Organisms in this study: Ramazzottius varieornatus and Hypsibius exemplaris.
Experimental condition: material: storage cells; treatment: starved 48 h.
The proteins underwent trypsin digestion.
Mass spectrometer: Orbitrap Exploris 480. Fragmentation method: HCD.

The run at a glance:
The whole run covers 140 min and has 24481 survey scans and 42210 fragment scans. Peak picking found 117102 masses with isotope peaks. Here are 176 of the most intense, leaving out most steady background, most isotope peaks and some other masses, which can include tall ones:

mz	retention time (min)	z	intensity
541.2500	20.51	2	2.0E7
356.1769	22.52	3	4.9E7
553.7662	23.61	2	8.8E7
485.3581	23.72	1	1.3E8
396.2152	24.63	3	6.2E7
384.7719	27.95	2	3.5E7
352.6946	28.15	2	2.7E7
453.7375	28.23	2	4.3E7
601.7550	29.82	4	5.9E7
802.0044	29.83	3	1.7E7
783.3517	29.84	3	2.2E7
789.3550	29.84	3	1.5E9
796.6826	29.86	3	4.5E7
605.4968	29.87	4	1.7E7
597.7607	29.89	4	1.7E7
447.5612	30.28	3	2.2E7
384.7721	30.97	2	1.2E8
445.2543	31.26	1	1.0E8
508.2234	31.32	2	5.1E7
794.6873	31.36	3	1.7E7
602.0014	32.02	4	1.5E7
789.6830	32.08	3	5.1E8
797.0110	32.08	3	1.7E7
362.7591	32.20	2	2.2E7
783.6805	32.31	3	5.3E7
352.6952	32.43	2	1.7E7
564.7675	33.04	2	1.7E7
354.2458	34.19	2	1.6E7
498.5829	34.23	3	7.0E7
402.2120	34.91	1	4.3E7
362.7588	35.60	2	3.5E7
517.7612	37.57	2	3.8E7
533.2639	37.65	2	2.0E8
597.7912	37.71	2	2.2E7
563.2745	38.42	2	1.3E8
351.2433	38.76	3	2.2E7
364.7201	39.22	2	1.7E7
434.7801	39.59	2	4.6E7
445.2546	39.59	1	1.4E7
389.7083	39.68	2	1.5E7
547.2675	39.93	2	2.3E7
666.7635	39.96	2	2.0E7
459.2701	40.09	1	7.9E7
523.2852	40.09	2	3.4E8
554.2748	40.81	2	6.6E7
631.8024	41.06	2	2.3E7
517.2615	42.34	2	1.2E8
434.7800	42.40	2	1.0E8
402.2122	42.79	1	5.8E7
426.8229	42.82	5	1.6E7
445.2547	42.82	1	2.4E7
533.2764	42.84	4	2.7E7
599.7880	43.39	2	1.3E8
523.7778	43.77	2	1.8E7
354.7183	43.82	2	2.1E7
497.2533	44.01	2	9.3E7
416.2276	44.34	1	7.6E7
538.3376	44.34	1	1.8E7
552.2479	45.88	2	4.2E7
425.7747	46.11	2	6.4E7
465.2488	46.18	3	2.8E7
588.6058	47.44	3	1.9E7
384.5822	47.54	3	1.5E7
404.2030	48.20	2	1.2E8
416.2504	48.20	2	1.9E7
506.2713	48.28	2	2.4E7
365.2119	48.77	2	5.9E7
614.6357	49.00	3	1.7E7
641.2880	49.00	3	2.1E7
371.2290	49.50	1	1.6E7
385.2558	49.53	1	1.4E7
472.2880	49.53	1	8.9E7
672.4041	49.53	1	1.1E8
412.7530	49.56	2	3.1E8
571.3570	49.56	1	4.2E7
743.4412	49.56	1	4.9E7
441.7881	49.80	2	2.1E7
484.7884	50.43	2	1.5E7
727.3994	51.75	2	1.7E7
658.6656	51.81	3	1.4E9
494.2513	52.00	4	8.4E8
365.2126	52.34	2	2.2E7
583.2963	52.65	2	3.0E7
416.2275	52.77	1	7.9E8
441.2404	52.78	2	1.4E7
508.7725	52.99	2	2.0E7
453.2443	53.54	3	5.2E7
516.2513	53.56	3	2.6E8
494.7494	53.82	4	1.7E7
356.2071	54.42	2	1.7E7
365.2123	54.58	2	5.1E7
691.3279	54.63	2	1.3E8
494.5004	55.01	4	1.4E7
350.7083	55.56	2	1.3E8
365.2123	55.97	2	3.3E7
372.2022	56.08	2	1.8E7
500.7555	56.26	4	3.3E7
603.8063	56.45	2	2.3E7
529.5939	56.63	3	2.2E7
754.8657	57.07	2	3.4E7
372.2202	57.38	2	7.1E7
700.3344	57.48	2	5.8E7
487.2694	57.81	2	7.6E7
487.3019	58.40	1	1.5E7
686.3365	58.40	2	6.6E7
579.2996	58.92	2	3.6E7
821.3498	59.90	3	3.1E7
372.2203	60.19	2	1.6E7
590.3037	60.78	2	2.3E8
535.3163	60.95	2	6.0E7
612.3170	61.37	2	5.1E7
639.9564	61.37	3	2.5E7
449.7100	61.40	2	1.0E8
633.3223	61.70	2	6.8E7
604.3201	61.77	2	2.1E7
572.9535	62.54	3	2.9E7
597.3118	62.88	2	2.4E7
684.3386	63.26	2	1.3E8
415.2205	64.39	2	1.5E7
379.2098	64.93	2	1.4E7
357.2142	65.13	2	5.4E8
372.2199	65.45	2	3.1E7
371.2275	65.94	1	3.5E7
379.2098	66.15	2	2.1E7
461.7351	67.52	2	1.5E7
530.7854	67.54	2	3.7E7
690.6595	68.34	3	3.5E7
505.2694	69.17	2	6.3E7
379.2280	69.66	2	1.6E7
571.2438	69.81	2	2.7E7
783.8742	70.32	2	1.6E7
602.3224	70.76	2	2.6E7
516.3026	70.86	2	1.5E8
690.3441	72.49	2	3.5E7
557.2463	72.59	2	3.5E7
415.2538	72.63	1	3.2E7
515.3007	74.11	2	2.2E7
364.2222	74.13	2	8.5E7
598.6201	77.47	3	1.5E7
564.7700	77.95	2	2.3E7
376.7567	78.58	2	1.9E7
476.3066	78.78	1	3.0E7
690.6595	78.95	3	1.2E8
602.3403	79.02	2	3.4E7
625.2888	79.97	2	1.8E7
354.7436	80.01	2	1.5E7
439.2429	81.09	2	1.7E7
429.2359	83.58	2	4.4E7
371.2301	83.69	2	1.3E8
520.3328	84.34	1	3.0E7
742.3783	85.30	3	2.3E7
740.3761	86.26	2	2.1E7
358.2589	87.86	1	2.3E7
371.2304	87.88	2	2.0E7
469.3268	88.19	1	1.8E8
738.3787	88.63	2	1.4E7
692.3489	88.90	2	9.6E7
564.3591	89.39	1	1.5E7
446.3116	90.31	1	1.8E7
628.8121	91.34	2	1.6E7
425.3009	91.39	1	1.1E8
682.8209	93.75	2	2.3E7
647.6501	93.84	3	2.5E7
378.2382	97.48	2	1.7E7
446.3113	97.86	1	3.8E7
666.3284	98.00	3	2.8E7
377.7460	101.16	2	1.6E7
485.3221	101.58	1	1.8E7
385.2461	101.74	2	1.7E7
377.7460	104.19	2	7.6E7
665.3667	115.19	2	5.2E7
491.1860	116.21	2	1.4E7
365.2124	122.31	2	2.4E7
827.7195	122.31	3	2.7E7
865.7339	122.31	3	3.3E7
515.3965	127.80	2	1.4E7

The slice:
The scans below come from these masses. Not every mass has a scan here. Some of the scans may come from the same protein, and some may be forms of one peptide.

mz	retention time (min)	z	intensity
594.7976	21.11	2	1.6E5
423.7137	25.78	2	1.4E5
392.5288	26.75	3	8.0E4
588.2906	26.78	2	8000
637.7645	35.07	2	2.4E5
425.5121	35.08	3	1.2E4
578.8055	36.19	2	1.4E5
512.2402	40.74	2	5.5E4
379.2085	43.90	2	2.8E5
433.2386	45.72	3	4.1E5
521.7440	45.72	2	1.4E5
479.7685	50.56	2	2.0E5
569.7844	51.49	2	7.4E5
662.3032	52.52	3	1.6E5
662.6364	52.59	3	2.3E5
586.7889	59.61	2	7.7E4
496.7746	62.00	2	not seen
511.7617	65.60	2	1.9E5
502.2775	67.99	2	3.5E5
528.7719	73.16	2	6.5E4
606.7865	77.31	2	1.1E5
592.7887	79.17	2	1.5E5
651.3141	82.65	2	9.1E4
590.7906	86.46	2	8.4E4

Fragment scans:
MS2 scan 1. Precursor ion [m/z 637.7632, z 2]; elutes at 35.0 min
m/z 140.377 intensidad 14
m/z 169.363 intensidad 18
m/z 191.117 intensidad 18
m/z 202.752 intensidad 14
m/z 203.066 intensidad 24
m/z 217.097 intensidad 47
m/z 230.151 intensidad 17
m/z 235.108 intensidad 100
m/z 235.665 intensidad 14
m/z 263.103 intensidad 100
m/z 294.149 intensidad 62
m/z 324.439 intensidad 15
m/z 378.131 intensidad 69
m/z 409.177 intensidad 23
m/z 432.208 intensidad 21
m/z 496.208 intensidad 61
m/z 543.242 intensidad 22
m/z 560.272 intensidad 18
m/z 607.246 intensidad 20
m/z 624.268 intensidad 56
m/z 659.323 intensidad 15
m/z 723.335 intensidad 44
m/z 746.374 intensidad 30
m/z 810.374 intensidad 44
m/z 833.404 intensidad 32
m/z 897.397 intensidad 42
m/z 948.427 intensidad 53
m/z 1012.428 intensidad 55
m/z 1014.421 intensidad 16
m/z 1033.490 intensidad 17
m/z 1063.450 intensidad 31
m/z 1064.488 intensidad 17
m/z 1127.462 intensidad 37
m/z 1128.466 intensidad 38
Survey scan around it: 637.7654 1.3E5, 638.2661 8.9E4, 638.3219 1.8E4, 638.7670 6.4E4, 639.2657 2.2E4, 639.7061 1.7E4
Peaks accounted for:
- 294.149: y2 +M[Oxidation]K
- 409.177: y3 +D
- 496.208: y4 +S
- 624.268: y5 +Q
- 723.335: y6 +V
- 810.374: y7 +S
- 897.397: y8 +S
- 1012.428: y9 +D
- 1127.462: y10 +D
- 263.103: b2 +FD
- 378.131: b3 +D
- 230.151: y2-CH4SO
- 432.208: y4-CH4SO
- 560.272: y5-CH4SO
- 607.246: y5-NH3
- 746.374: y7-CH4SO
- 833.404: y8-CH4SO
- 948.427: y9-CH4SO
- 235.108: a2
- 203.066: internal DS
- 1128.466: y10 M+1
Possible sequences:
1. FDDSSVQSDM[Oxidation]K (almost certain, 99%)

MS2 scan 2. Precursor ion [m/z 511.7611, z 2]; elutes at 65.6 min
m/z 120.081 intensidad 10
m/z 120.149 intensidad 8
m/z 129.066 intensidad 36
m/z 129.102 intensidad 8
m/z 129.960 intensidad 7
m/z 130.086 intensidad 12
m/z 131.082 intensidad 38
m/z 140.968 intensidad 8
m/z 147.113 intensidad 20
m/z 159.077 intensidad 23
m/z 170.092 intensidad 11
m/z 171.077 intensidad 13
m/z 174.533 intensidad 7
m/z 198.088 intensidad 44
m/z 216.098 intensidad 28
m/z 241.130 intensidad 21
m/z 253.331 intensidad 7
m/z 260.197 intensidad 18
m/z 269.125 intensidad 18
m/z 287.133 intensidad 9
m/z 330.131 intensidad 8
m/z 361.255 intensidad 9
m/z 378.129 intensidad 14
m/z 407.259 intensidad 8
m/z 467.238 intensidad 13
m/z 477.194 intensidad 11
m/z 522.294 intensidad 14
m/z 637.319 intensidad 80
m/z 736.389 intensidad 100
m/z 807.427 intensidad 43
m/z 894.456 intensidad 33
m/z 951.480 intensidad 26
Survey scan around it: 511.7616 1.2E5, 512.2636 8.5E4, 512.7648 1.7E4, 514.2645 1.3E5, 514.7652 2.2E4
Peaks accounted for:
- 147.113: y1 +K
- 260.197: y2 +I
- 522.294: y4 +DF
- 637.319: y5 +D
- 736.389: y6 +V
- 807.427: y7 +A
- 894.456: y8 +S
- 951.480: y9 +G
- 129.066: b2 +AG
- 216.098: b3 +S
- 287.133: b4 +A
- 129.102: y1-H2O
- 130.086: y1-NH3
- 467.238: y9-H2O²⁺
- 198.088: b3-H2O
- 269.125: b4-H2O
- 131.082: internal SA-CO
- 159.077: internal SA
- 330.131: internal VDD
- 378.129: internal DDF
- 120.081: F immonium
Possible sequences:
1. AGSAVDDFIK (almost certain, 99%)

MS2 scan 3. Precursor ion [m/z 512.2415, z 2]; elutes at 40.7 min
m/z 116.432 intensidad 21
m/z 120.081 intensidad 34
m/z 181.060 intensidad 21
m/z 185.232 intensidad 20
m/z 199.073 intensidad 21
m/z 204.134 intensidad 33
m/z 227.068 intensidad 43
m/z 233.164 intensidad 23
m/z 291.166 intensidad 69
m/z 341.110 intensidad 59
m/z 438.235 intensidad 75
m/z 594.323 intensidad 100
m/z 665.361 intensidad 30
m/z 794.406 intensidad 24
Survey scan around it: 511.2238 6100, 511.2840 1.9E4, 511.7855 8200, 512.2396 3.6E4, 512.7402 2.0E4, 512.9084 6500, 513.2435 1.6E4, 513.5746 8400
Peaks accounted for:
- 204.134: y2 +GK
- 291.166: y3 +S
- 438.235: y4 +F
- 594.323: y6 +GV
- 665.361: y7 +A
- 227.068: b2-H2O
- 341.110: b3-H2O
- 120.081: F immonium
Possible sequences:
1. EDNAGVFSGK (almost certain, 99%)

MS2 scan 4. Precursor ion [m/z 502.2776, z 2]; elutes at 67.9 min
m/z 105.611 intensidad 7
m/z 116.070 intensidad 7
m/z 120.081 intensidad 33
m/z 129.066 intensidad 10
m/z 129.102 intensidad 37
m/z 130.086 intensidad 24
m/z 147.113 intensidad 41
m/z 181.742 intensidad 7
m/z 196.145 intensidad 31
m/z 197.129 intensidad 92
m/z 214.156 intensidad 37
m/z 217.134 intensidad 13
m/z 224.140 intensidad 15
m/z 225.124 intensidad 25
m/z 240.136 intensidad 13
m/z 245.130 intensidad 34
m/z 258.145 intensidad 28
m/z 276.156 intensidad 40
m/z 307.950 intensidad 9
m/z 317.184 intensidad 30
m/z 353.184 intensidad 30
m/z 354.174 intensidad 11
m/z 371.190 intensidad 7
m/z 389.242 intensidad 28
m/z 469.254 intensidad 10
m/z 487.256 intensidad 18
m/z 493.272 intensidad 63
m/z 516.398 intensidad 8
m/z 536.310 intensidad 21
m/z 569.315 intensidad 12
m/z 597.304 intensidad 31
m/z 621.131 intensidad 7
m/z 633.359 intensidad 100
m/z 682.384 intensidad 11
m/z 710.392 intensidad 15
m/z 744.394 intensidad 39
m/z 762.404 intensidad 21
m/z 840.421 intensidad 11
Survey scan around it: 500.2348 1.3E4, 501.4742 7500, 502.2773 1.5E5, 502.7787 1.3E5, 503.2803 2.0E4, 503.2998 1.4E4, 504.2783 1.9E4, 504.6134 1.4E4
Peaks accounted for:
- 147.113: y1 +K
- 276.156: y2 +E
- 389.242: y3 +L
- 536.310: y4 +F
- 633.359: y5 +P
- 317.184: y5²⁺
- 762.404: y6 +E
- 371.190: b3 +QLE
- 129.102: y1-H2O
- 130.086: y1-NH3
- 258.145: y2-H2O
- 744.394: y6-H2O
- 224.140: b2-H2O
- 225.124: b2-NH3
- 353.184: b3-H2O
- 597.304: b5-H2O
- 710.392: b6-H2O
- 840.421: b7-NH3
- 214.156: a2
- 493.272: p-H2O²⁺
- 217.134: internal PF-CO
- 245.130: internal PF
- 487.256: internal LEPF
- 120.081: F immonium
Possible sequences:
1. QLEPFLEK (almost certain, 98%)

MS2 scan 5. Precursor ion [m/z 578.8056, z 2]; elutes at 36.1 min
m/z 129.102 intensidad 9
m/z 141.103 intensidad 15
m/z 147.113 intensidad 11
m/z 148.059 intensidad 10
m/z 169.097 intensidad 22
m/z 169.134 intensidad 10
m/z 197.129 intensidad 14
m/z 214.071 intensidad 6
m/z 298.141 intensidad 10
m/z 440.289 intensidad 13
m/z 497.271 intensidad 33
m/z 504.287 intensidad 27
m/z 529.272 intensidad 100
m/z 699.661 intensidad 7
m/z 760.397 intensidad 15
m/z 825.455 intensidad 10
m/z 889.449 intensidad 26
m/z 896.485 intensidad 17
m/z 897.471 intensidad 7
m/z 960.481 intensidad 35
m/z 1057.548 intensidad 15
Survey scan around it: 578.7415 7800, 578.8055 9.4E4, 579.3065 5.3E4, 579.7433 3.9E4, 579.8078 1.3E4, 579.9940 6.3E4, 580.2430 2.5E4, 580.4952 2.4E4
Peaks accounted for:
- 147.113: y1 +K
- 504.287: y4 +PM[Oxidation]L
- 760.397: y6 +QQ
- 889.449: y7 +E
- 960.481: y8 +A
- 1057.548: y9 +P
- 529.272: y9²⁺
- 197.129: b2 +VP
- 129.102: y1-H2O
- 440.289: y4-CH4SO
- 896.485: y8-CH4SO
- 497.271: y9-CH4SO²⁺
- 169.134: a2
- 141.103: internal PA-CO
- 169.097: internal PA
- 298.141: internal PAE
Possible sequences:
1. VPAEQQPM[Oxidation]LK (almost certain, 98%)

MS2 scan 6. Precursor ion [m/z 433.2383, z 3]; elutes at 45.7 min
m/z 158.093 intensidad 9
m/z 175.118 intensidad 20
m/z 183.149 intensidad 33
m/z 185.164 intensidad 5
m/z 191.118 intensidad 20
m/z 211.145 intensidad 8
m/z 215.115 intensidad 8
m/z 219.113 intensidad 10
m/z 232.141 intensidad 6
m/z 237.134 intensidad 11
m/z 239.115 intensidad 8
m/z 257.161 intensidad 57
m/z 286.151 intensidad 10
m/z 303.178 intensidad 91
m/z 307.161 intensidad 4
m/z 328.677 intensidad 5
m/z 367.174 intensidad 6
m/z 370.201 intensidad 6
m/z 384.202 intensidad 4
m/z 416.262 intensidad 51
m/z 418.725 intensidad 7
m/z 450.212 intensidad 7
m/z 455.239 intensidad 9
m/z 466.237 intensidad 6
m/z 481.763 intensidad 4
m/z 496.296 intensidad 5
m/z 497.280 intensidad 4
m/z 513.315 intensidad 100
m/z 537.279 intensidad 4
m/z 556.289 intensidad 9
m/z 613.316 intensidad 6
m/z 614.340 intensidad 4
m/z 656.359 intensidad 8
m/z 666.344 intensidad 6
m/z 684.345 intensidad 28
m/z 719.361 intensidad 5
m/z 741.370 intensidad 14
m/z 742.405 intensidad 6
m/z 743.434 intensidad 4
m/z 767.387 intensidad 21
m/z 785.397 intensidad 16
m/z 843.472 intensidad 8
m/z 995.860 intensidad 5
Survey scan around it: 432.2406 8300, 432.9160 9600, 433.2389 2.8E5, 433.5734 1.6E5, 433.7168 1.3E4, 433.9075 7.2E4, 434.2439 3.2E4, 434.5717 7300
Peaks accounted for:
- 175.118: y1 +R
- 232.141: y2 +G
- 303.178: y3 +A
- 416.262: y4 +I
- 513.315: y5 +P
- 257.161: y5²⁺
- 843.472: y9
- 219.113: b2 +FA
- 455.239: b4 +VH
- 556.289: b5 +T
- 613.316: b6 +G
- 307.161: b6²⁺
- 684.345: b7 +A
- 785.397: b8 +T
- 158.093: y1-NH3
- 215.115: y2-NH3
- 286.151: y3-NH3
- 496.296: y5-NH3
- 481.763: y10-H2O²⁺
- 666.344: b7-H2O
- 767.387: b8-H2O
- 384.202: b8-H2O²⁺
- 191.118: a2
- 183.149: internal PI-CO
- 211.145: internal PI
- 237.134: internal VH
- 239.115: internal HT
- 367.174: internal HTGA
Possible sequences:
1. FAVHTGATPIAGR (almost certain, 99%)

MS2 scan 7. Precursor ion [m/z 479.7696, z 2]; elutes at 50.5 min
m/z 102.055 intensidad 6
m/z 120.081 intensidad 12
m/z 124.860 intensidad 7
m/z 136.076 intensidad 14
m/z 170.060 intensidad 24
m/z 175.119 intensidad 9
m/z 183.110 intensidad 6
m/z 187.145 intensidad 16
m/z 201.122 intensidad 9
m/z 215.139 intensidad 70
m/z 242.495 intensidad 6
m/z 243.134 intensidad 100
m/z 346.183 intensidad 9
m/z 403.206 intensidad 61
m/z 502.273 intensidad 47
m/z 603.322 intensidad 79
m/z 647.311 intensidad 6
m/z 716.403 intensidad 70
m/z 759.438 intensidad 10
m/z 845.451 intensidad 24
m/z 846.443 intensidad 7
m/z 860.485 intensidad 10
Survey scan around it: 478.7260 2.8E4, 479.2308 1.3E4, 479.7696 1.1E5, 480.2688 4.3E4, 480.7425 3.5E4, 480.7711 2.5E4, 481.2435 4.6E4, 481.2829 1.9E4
Peaks accounted for:
- 175.119: y1 +R
- 346.183: y4 +GGG
- 403.206: y5 +G
- 502.273: y6 +V
- 603.322: y7 +T
- 716.403: y8 +I
- 845.451: y9 +E
- 243.134: b2 +IE
- 215.139: a2
- 201.122: internal TV
- 102.055: E immonium
Possible sequences:
1. IEITVGGGGR (almost certain, 99%)

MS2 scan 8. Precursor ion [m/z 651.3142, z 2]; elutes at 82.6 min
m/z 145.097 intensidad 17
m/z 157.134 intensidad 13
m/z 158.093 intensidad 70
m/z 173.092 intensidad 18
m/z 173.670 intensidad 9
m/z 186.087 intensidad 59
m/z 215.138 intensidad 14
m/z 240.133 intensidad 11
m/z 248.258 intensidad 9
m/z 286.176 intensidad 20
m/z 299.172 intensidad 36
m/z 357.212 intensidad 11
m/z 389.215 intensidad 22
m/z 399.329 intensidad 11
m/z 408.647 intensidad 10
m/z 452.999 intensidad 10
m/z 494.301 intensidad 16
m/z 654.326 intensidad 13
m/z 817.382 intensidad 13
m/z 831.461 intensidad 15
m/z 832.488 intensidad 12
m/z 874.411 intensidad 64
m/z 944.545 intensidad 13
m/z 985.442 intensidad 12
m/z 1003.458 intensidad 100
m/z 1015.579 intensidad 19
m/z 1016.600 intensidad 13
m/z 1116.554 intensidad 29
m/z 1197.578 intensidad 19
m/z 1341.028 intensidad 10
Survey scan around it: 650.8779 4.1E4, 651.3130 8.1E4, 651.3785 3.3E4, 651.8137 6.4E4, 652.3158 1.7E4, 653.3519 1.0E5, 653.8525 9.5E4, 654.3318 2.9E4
Peaks accounted for:
- 494.301: y4
- 654.326: y5 +C[Carbamidomethyl]
- 817.382: y6 +Y
- 874.411: y7 +G
- 1003.458: y8 +E
- 1116.554: y9 +L
- 186.087: b2 +NA
- 299.172: b3 +L
- 985.442: y8-H2O
- 158.093: a2
Possible sequences:
1. NALEGYC[Carbamidomethyl]FSIK (almost certain, 99%)

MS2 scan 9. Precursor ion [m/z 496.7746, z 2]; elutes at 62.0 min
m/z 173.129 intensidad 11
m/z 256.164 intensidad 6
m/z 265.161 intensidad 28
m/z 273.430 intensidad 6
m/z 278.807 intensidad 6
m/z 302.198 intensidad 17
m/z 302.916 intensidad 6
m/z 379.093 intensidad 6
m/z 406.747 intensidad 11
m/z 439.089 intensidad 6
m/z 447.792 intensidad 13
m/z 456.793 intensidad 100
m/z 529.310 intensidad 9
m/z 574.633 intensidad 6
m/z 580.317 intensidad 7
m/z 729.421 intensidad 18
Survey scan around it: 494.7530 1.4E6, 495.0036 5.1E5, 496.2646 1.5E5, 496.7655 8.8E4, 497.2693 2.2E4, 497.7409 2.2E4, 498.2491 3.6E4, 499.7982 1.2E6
Peaks accounted for: nothing assigned
Possible sequences: unassigned

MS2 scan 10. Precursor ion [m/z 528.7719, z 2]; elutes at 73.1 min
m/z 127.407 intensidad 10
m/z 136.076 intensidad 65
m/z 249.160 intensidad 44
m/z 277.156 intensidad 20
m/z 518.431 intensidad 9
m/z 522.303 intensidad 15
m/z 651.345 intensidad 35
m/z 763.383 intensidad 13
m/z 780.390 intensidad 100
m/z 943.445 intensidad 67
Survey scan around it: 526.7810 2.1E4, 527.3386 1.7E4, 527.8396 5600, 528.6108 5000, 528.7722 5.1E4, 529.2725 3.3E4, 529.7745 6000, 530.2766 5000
Peaks accounted for:
- 522.303: y4
- 651.345: y5 +E
- 780.390: y6 +E
- 943.445: y7 +Y
- 277.156: b2 +IY
- 249.160: a2
- 136.076: Y immonium
Possible sequences:
1. IYEEFLSR (almost certain, 99%)

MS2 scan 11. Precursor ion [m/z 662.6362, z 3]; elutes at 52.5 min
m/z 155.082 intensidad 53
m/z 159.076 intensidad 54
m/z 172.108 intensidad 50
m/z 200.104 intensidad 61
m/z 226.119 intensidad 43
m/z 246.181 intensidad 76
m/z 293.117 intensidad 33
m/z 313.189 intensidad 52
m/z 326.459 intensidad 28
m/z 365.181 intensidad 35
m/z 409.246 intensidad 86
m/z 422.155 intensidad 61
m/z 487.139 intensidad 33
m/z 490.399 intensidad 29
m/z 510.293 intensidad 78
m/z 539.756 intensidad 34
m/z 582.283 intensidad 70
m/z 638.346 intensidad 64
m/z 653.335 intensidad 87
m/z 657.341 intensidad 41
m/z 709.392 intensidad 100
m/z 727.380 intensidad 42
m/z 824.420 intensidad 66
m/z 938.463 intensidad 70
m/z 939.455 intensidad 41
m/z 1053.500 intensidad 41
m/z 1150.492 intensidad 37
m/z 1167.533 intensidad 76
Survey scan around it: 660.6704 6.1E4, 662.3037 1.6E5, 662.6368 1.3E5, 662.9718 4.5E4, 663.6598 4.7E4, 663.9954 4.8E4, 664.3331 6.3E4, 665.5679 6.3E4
Peaks accounted for:
- 246.181: y2 +VK
- 409.246: y3 +Y
- 510.293: y4 +T
- 709.392: y6 +AQ
- 824.420: y7 +D
- 938.463: y8 +N
- 1053.500: y9 +D
- 1167.533: y10 +N
- 200.104: b2 +QA
- 313.189: b3 +I
- 172.108: a2
- 159.076: internal SA
Possible sequences:
1. QAISAEAM[Oxidation]NDNDAQTYVK at M+1 (almost certain, 99%)

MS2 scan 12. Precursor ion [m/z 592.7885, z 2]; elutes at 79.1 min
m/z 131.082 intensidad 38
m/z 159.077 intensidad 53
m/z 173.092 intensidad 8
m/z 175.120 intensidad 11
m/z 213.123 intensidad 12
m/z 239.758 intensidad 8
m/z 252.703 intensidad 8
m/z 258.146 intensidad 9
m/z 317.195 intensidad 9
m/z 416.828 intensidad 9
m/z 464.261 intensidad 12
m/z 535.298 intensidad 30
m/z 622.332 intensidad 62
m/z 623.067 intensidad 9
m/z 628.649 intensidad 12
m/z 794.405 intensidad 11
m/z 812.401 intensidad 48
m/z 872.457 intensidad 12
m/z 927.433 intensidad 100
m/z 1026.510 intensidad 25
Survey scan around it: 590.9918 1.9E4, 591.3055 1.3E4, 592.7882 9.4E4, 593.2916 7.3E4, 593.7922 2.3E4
Peaks accounted for:
- 175.120: y1 +R
- 317.195: y3 +AA
- 464.261: y4 +F
- 535.298: y5 +A
- 622.332: y6 +S
- 812.401: y7 +W[Trp->Kynurenin]
- 927.433: y8 +D
- 1026.510: y9 +V
- 159.077: b2 +SA
- 258.146: b3 +V
- 794.405: y7-H2O
- 131.082: a2
Possible sequences:
1. SAVDW[Trp->Kynurenin]SAFAAR (highly likely, 90%)

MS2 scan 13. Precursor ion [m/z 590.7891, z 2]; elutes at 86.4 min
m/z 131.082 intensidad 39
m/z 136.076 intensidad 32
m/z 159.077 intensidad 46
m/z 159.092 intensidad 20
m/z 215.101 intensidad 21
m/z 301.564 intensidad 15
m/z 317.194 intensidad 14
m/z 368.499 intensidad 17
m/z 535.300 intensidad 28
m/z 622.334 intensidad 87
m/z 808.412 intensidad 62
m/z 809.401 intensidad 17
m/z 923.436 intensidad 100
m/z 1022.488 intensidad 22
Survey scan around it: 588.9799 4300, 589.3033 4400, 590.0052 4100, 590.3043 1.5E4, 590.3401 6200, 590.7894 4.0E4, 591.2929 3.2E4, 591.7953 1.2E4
Compared with scan 12, this peptide measures about 4.00 Da lighter. Recurring here: scan 12's b2, y3, y5 and y6. Moved by the same mass: scan 12's y7 to 808.412, y8 to 923.436.
Peaks accounted for:
- 317.194: y3 +AAR
- 535.300: y5 +AF
- 622.334: y6 +S
- 808.412: y7 +W
- 923.436: y8 +D
- 159.077: b2 +SA
- 131.082: a2
- 159.092: W immonium
Possible sequences:
1. SAVDWSAFAAR (almost certain, 99%)

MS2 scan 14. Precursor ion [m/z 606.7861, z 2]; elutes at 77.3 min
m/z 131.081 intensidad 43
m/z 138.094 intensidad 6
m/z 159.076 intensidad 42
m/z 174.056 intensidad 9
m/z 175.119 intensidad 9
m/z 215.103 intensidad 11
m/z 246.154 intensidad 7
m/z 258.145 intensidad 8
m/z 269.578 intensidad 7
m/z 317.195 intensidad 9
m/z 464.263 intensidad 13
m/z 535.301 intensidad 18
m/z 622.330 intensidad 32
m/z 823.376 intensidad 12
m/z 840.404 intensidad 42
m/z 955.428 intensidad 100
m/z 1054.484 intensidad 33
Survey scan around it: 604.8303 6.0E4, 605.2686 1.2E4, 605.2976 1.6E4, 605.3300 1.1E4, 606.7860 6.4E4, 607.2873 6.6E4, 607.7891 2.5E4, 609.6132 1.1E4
Relative to scan 13, the neutral mass is about 31.99 Da heavier. Recurring here: scan 13's b2, y3, y5 and y6. Shifted by that mass: that scan's y7 to 840.404, y8 to 955.428.
Peaks accounted for:
- 175.119: y1 +R
- 246.154: y2 +A
- 317.195: y3 +A
- 464.263: y4 +F
- 535.301: y5 +A
- 622.330: y6 +S
- 840.404: y7 +W[Dioxidation]
- 955.428: y8 +D
- 1054.484: y9 +V
- 159.076: b2 +SA
- 258.145: b3 +V
- 823.376: y7-NH3
- 131.081: a2
- 215.103: internal VD
Possible sequences:
1. SAVDW[Dioxidation]SAFAAR (highly likely, 90%)

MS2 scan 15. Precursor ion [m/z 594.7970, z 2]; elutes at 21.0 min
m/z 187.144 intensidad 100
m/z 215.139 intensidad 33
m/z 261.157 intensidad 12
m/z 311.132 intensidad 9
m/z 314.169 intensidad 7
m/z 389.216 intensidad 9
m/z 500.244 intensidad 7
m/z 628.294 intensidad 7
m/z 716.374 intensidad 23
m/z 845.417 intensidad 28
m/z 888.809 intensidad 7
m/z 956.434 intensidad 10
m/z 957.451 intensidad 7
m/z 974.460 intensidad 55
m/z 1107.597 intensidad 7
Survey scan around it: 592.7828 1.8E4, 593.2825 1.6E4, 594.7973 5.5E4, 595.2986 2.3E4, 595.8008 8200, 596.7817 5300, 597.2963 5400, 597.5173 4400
Peaks accounted for:
- 261.157: y3 +GGK
- 389.216: y4 +Q
- 716.374: y7 +AQQ
- 845.417: y8 +E
- 974.460: y9 +E
- 215.139: b2 +TL
- 500.244: y5-NH3
- 187.144: a2
Possible sequences:
1. TLEEAQQQGGK (almost certain, 99%)

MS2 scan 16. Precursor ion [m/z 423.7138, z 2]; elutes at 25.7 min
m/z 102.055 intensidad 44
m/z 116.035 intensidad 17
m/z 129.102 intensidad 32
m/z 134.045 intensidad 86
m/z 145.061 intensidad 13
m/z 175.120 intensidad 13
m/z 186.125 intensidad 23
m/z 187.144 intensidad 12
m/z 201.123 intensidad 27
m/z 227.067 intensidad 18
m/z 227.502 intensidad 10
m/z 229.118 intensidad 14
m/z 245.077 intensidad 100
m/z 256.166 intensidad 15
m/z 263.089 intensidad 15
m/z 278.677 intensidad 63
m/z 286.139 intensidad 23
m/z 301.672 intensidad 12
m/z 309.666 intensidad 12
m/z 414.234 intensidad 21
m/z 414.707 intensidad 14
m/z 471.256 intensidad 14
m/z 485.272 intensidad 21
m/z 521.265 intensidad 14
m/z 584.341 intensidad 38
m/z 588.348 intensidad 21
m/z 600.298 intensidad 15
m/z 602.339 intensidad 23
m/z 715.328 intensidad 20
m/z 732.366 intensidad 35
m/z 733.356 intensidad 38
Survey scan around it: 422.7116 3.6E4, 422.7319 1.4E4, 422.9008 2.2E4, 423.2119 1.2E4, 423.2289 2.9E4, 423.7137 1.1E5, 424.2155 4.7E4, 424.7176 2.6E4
Peaks accounted for: nothing assigned
Possible sequences: none found

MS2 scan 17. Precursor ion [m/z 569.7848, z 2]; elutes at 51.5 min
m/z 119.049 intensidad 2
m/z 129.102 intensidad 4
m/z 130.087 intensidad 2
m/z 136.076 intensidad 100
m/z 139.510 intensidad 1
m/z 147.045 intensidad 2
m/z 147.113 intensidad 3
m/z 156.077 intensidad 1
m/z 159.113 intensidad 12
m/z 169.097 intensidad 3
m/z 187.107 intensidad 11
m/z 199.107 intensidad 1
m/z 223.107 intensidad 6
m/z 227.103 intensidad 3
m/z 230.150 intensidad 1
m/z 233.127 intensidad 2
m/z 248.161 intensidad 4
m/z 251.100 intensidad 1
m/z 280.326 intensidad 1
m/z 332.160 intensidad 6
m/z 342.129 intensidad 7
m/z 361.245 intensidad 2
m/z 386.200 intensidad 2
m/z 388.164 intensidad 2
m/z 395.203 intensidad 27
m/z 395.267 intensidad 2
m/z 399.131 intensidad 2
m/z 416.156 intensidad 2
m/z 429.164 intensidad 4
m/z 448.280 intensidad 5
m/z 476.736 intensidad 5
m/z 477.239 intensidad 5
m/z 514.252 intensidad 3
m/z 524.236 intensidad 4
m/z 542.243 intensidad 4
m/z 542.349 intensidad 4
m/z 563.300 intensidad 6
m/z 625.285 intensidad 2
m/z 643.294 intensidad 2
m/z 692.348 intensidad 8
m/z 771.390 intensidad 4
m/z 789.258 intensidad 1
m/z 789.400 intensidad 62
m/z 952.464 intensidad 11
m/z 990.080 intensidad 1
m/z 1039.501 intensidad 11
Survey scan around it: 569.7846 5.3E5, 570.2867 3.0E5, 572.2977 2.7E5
Peaks accounted for:
- 147.113: y1 +K
- 248.161: y2 +T
- 361.245: y3 +L
- 448.280: y4 +S
- 563.300: y5 +D
- 692.348: y6 +E
- 789.400: y7 +P
- 395.203: y7²⁺
- 952.464: y8 +Y
- 476.736: y8²⁺
- 1039.501: y9 +S
- 187.107: b2 +VS
- 129.102: y1-H2O
- 130.087: y1-NH3
- 230.150: y2-H2O
- 771.390: y7-H2O
- 386.200: y7-H2O²⁺
- 169.097: b2-H2O
- 332.160: b3-H2O
- 159.113: a2
- 199.107: internal PE-CO
- 227.103: internal PE
- 342.129: internal PED
- 429.164: internal PEDS
- 542.243: internal PEDSL
- 643.294: internal PEDSLT
- 136.076: Y immonium
- 477.239: y8²⁺ M+1
Possible sequences:
1. VSYPEDSLTK (almost certain, 99%)

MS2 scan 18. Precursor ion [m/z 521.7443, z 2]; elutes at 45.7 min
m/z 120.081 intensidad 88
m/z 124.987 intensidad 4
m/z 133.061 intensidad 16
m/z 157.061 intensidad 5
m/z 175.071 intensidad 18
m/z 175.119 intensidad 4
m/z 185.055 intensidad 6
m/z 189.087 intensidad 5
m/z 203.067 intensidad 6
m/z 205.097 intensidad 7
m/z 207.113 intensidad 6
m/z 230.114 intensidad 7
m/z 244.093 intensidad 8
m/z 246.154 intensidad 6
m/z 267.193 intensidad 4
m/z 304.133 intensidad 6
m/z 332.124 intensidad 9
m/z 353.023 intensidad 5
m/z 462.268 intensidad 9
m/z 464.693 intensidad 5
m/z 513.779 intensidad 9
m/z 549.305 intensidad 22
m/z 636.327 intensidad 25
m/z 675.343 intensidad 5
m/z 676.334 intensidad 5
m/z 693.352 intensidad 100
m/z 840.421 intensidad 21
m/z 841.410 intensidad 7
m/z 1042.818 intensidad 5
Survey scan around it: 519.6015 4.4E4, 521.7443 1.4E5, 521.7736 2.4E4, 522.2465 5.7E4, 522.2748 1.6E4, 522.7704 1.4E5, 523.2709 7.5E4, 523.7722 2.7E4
Peaks accounted for:
- 175.119: y1 +R
- 462.268: y4 +SSL
- 549.305: y5 +S
- 636.327: y6 +S
- 693.352: y7 +G
- 840.421: y8 +F
- 203.067: b2 +DS
- 675.343: y7-H2O
- 676.334: y7-NH3
- 185.055: b2-H2O
- 332.124: b3-H2O
- 175.071: a2
- 205.097: internal FG
- 120.081: F immonium
Possible sequences:
1. DSFGSSSSLR (almost certain, 99%)

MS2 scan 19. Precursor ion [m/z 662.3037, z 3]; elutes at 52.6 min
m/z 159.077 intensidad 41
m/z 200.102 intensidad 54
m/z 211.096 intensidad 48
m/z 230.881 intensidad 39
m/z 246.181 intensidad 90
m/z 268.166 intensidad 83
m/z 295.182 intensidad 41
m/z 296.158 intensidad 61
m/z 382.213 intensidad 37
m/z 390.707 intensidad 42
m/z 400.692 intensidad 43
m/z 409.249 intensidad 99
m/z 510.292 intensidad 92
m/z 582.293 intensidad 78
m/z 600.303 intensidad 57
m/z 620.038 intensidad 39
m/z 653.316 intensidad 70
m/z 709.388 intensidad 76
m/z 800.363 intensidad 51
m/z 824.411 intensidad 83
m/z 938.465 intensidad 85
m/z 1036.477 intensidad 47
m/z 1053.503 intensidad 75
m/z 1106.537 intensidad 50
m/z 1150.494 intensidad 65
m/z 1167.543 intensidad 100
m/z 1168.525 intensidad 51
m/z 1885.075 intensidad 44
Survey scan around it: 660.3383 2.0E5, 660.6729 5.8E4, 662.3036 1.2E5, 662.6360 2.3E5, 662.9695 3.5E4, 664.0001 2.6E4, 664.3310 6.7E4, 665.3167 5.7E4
Peaks accounted for:
- 246.181: y2 +VK
- 409.249: y3 +Y
- 510.292: y4 +T
- 709.388: y6 +AQ
- 824.411: y7 +D
- 938.465: y8 +N
- 1053.503: y9 +D
- 1167.543: y10 +N
- 200.102: b2 +QA
- 600.303: b6
- 1036.477: y9-NH3
- 1150.494: y10-NH3
- 295.182: b3-H2O
- 296.158: b3-NH3
- 382.213: b4-H2O
- 582.293: b6-H2O
- 653.316: b7-H2O
- 800.363: b8-H2O
- 159.077: internal SA
Possible sequences:
1. QAISAEAM[Oxidation]NDNDAQTYVK (almost certain, 99%)

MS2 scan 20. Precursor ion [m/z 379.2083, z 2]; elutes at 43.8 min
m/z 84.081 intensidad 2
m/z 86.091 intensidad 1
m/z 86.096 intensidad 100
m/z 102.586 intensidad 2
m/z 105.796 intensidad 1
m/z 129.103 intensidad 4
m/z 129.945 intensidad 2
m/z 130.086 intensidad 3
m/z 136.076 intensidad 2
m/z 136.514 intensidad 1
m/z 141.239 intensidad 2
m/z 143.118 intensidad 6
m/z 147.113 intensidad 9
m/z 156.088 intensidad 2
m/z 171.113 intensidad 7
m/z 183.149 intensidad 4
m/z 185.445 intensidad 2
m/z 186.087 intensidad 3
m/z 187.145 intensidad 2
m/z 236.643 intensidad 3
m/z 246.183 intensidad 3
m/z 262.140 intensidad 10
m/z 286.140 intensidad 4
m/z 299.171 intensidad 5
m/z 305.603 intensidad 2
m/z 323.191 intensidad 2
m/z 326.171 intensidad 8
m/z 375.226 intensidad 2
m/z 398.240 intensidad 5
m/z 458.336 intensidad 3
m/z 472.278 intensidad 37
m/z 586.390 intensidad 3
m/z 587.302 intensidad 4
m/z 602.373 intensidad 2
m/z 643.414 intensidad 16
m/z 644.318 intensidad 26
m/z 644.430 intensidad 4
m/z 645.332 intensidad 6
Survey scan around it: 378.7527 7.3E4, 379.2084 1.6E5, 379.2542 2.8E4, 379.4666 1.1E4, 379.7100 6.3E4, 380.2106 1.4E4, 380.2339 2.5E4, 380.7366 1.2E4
Peaks accounted for:
- 147.113: y1 +K
- 262.140: y2 +D
- 375.226: y3 +L
- 472.278: y4 +P
- 236.643: y4²⁺
- 587.302: y5 +D
- 171.113: b2 +LG
- 286.140: b3 +D
- 129.103: y1-H2O
- 130.086: y1-NH3
- 143.118: a2
- 326.171: internal DPL
- 84.081: K-NH3 immonium
- 86.096: L/I immonium
Possible sequences:
1. LGDPLDK (almost certain, 99%)

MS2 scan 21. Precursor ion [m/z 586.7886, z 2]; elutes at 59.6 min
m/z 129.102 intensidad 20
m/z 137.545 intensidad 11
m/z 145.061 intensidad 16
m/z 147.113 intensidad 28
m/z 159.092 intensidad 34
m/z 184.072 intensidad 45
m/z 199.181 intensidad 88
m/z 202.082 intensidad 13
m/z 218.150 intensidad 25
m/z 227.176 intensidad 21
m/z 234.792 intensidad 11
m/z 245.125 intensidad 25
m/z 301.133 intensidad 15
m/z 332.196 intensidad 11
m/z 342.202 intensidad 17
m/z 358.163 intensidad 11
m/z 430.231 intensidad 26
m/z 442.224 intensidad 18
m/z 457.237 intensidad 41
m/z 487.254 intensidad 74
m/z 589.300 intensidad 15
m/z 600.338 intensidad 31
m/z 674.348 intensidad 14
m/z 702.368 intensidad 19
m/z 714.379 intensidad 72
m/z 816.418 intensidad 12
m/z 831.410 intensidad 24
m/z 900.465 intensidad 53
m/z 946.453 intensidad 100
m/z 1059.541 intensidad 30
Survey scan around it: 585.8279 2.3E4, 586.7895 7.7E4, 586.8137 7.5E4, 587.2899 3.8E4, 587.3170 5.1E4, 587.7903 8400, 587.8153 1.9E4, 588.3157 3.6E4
Peaks accounted for:
- 147.113: y1 +K
- 218.150: y2 +A
- 430.231: y4 +PD
- 487.254: y5 +G
- 600.338: y6 +I
- 714.379: y7 +N
- 900.465: y8 +W
- 145.061: b2 +GS
- 202.082: b3 +G
- 129.102: y1-H2O
- 442.224: y8-NH3²⁺
- 184.072: b3-H2O
- 301.133: internal WN
- 159.092: W immonium
Possible sequences:
1. GSGAWNIGPDAK (almost certain, 99%)
Another precursor seems to contribute: LLDELEQGQK (2+, m/z 586.81): b2 227.176, y3 332.196, b3 342.202, y5 589.300, y8 946.453, y9 1059.541

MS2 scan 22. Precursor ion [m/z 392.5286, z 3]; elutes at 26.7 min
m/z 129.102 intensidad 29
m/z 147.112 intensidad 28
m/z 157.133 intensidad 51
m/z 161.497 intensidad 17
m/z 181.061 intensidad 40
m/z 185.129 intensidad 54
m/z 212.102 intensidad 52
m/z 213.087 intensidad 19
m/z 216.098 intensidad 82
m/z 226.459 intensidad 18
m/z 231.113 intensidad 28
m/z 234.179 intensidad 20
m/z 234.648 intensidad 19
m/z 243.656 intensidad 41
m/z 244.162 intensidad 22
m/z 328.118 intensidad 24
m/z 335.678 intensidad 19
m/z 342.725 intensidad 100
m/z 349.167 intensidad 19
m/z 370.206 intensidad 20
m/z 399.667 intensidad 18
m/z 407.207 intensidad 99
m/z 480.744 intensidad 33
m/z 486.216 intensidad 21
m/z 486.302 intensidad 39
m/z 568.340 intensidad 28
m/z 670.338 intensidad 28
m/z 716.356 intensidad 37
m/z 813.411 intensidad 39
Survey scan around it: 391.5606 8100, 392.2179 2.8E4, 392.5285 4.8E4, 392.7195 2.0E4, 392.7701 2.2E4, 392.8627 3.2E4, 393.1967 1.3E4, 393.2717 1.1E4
Peaks accounted for:
- 147.112: y1 +K
- 486.302: y4 +PNK
- 243.656: y4²⁺
- 716.356: y6 +DD
- 813.411: y7 +P
- 407.207: y7²⁺
- 480.744: y8²⁺ +F
- 216.098: b2 +SQ
- 129.102: y1-H2O
Possible sequences:
1. SQFPDDPNKK (almost certain, 99%)

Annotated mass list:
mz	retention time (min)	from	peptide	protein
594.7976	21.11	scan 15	TLEEAQQQGGK	aldehyde dehydrogenase (NAD(+)) (A0A1W0X285)
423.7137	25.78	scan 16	unlabelled	-
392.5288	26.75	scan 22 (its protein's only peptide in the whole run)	SQFPDDPNKK	Secreted protein (A0A1W0WCB3) (rests on one peptide)
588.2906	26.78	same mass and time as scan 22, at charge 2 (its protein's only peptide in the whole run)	SQFPDDPNKK	Secreted protein (A0A1W0WCB3) (rests on one peptide)
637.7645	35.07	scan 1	FDDSSVQSDM[Oxidation]K	Heat shock cognate 71 kDa protein (A0A1W0WYI3)
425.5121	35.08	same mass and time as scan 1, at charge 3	FDDSSVQSDM[Oxidation]K	Heat shock cognate 71 kDa protein (A0A1W0WYI3)
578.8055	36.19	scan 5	VPAEQQPM[Oxidation]LK	ATP synthase subunit d, mitochondrial (A0A1W0WD10)
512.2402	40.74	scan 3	EDNAGVFSGK	aldehyde dehydrogenase (NAD(+)) (A0A1W0X285)
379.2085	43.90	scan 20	LGDPLDK	aldehyde dehydrogenase (NAD(+)) (A0A1W0X285)
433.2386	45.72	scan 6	FAVHTGATPIAGR	Small ribosomal subunit protein uS2 (A0A1D1W3J7)
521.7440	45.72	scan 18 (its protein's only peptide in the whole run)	DSFGSSSSLR	WAP domain-containing protein (A0A1W0WL72) (rests on one peptide)
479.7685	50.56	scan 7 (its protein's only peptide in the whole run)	IEITVGGGGR	Apolipophorins (A0A1W0WHY3) (rests on one peptide)
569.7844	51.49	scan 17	VSYPEDSLTK	ATP synthase subunit d, mitochondrial (A0A1W0WD10)
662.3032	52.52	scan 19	QAISAEAM[Oxidation]NDNDAQTYVK	cAMP-dependent protein kinase regulatory subunit (A0A1W0WY07)
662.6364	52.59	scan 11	QAISAEAM[Oxidation]NDNDAQTYVK at M+1	cAMP-dependent protein kinase regulatory subunit (A0A1W0WY07)
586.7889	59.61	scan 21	GSGAWNIGPDAK	ATP synthase subunit d, mitochondrial (A0A1W0WD10)
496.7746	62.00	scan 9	unlabelled	-
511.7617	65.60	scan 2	AGSAVDDFIK	6-phosphogluconate dehydrogenase, decarboxylating (A0A1W0X5K1)
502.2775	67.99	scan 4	QLEPFLEK	6-phosphogluconate dehydrogenase, decarboxylating (A0A1W0X5K1)
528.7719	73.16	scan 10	IYEEFLSR	cAMP-dependent protein kinase regulatory subunit (A0A1W0WY07)
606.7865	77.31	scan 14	SAVDW[Dioxidation]SAFAAR	ATP synthase subunit d, mitochondrial (A0A1W0WD10)
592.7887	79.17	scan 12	SAVDW[Trp->Kynurenin]SAFAAR	ATP synthase subunit d, mitochondrial (A0A1W0WD10)
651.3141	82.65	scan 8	NALEGYC[Carbamidomethyl]FSIK	Heat shock cognate 71 kDa protein (A0A1W0WYI3)
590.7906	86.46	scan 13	SAVDWSAFAAR	ATP synthase subunit d, mitochondrial (A0A1W0WD10)

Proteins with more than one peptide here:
- Scans 1 and 8: 2 peptides of Heat shock cognate 71 kDa protein (BV898_05797, A0A1W0WYI3). These scans cover residues 79-89 and 541-551 of its 658 residues.
- Scans 2 and 4: 2 peptides of 6-phosphogluconate dehydrogenase, decarboxylating (BV898_03446, A0A1W0X5K1). These scans cover residues 79-96 of its 483 residues.
- Scans 3, 15 and 20: 3 peptides of aldehyde dehydrogenase (NAD(+)) (BV898_04639, A0A1W0X285). These scans cover residues 26-35, 358-364 and 383-393 of its 539 residues.
- Scans 5, 12, 13, 14, 17 and 21: 4 peptides of ATP synthase subunit d, mitochondrial (BV898_12727, A0A1W0WD10). These scans cover residues 9-29, 79-88 and 172-183 of its 191 residues.
- Scans 10, 11 and 19: 2 peptides of cAMP-dependent protein kinase regulatory subunit (BV898_05884, A0A1W0WY07). These scans cover residues 91-108 and 239-246 of its 377 residues.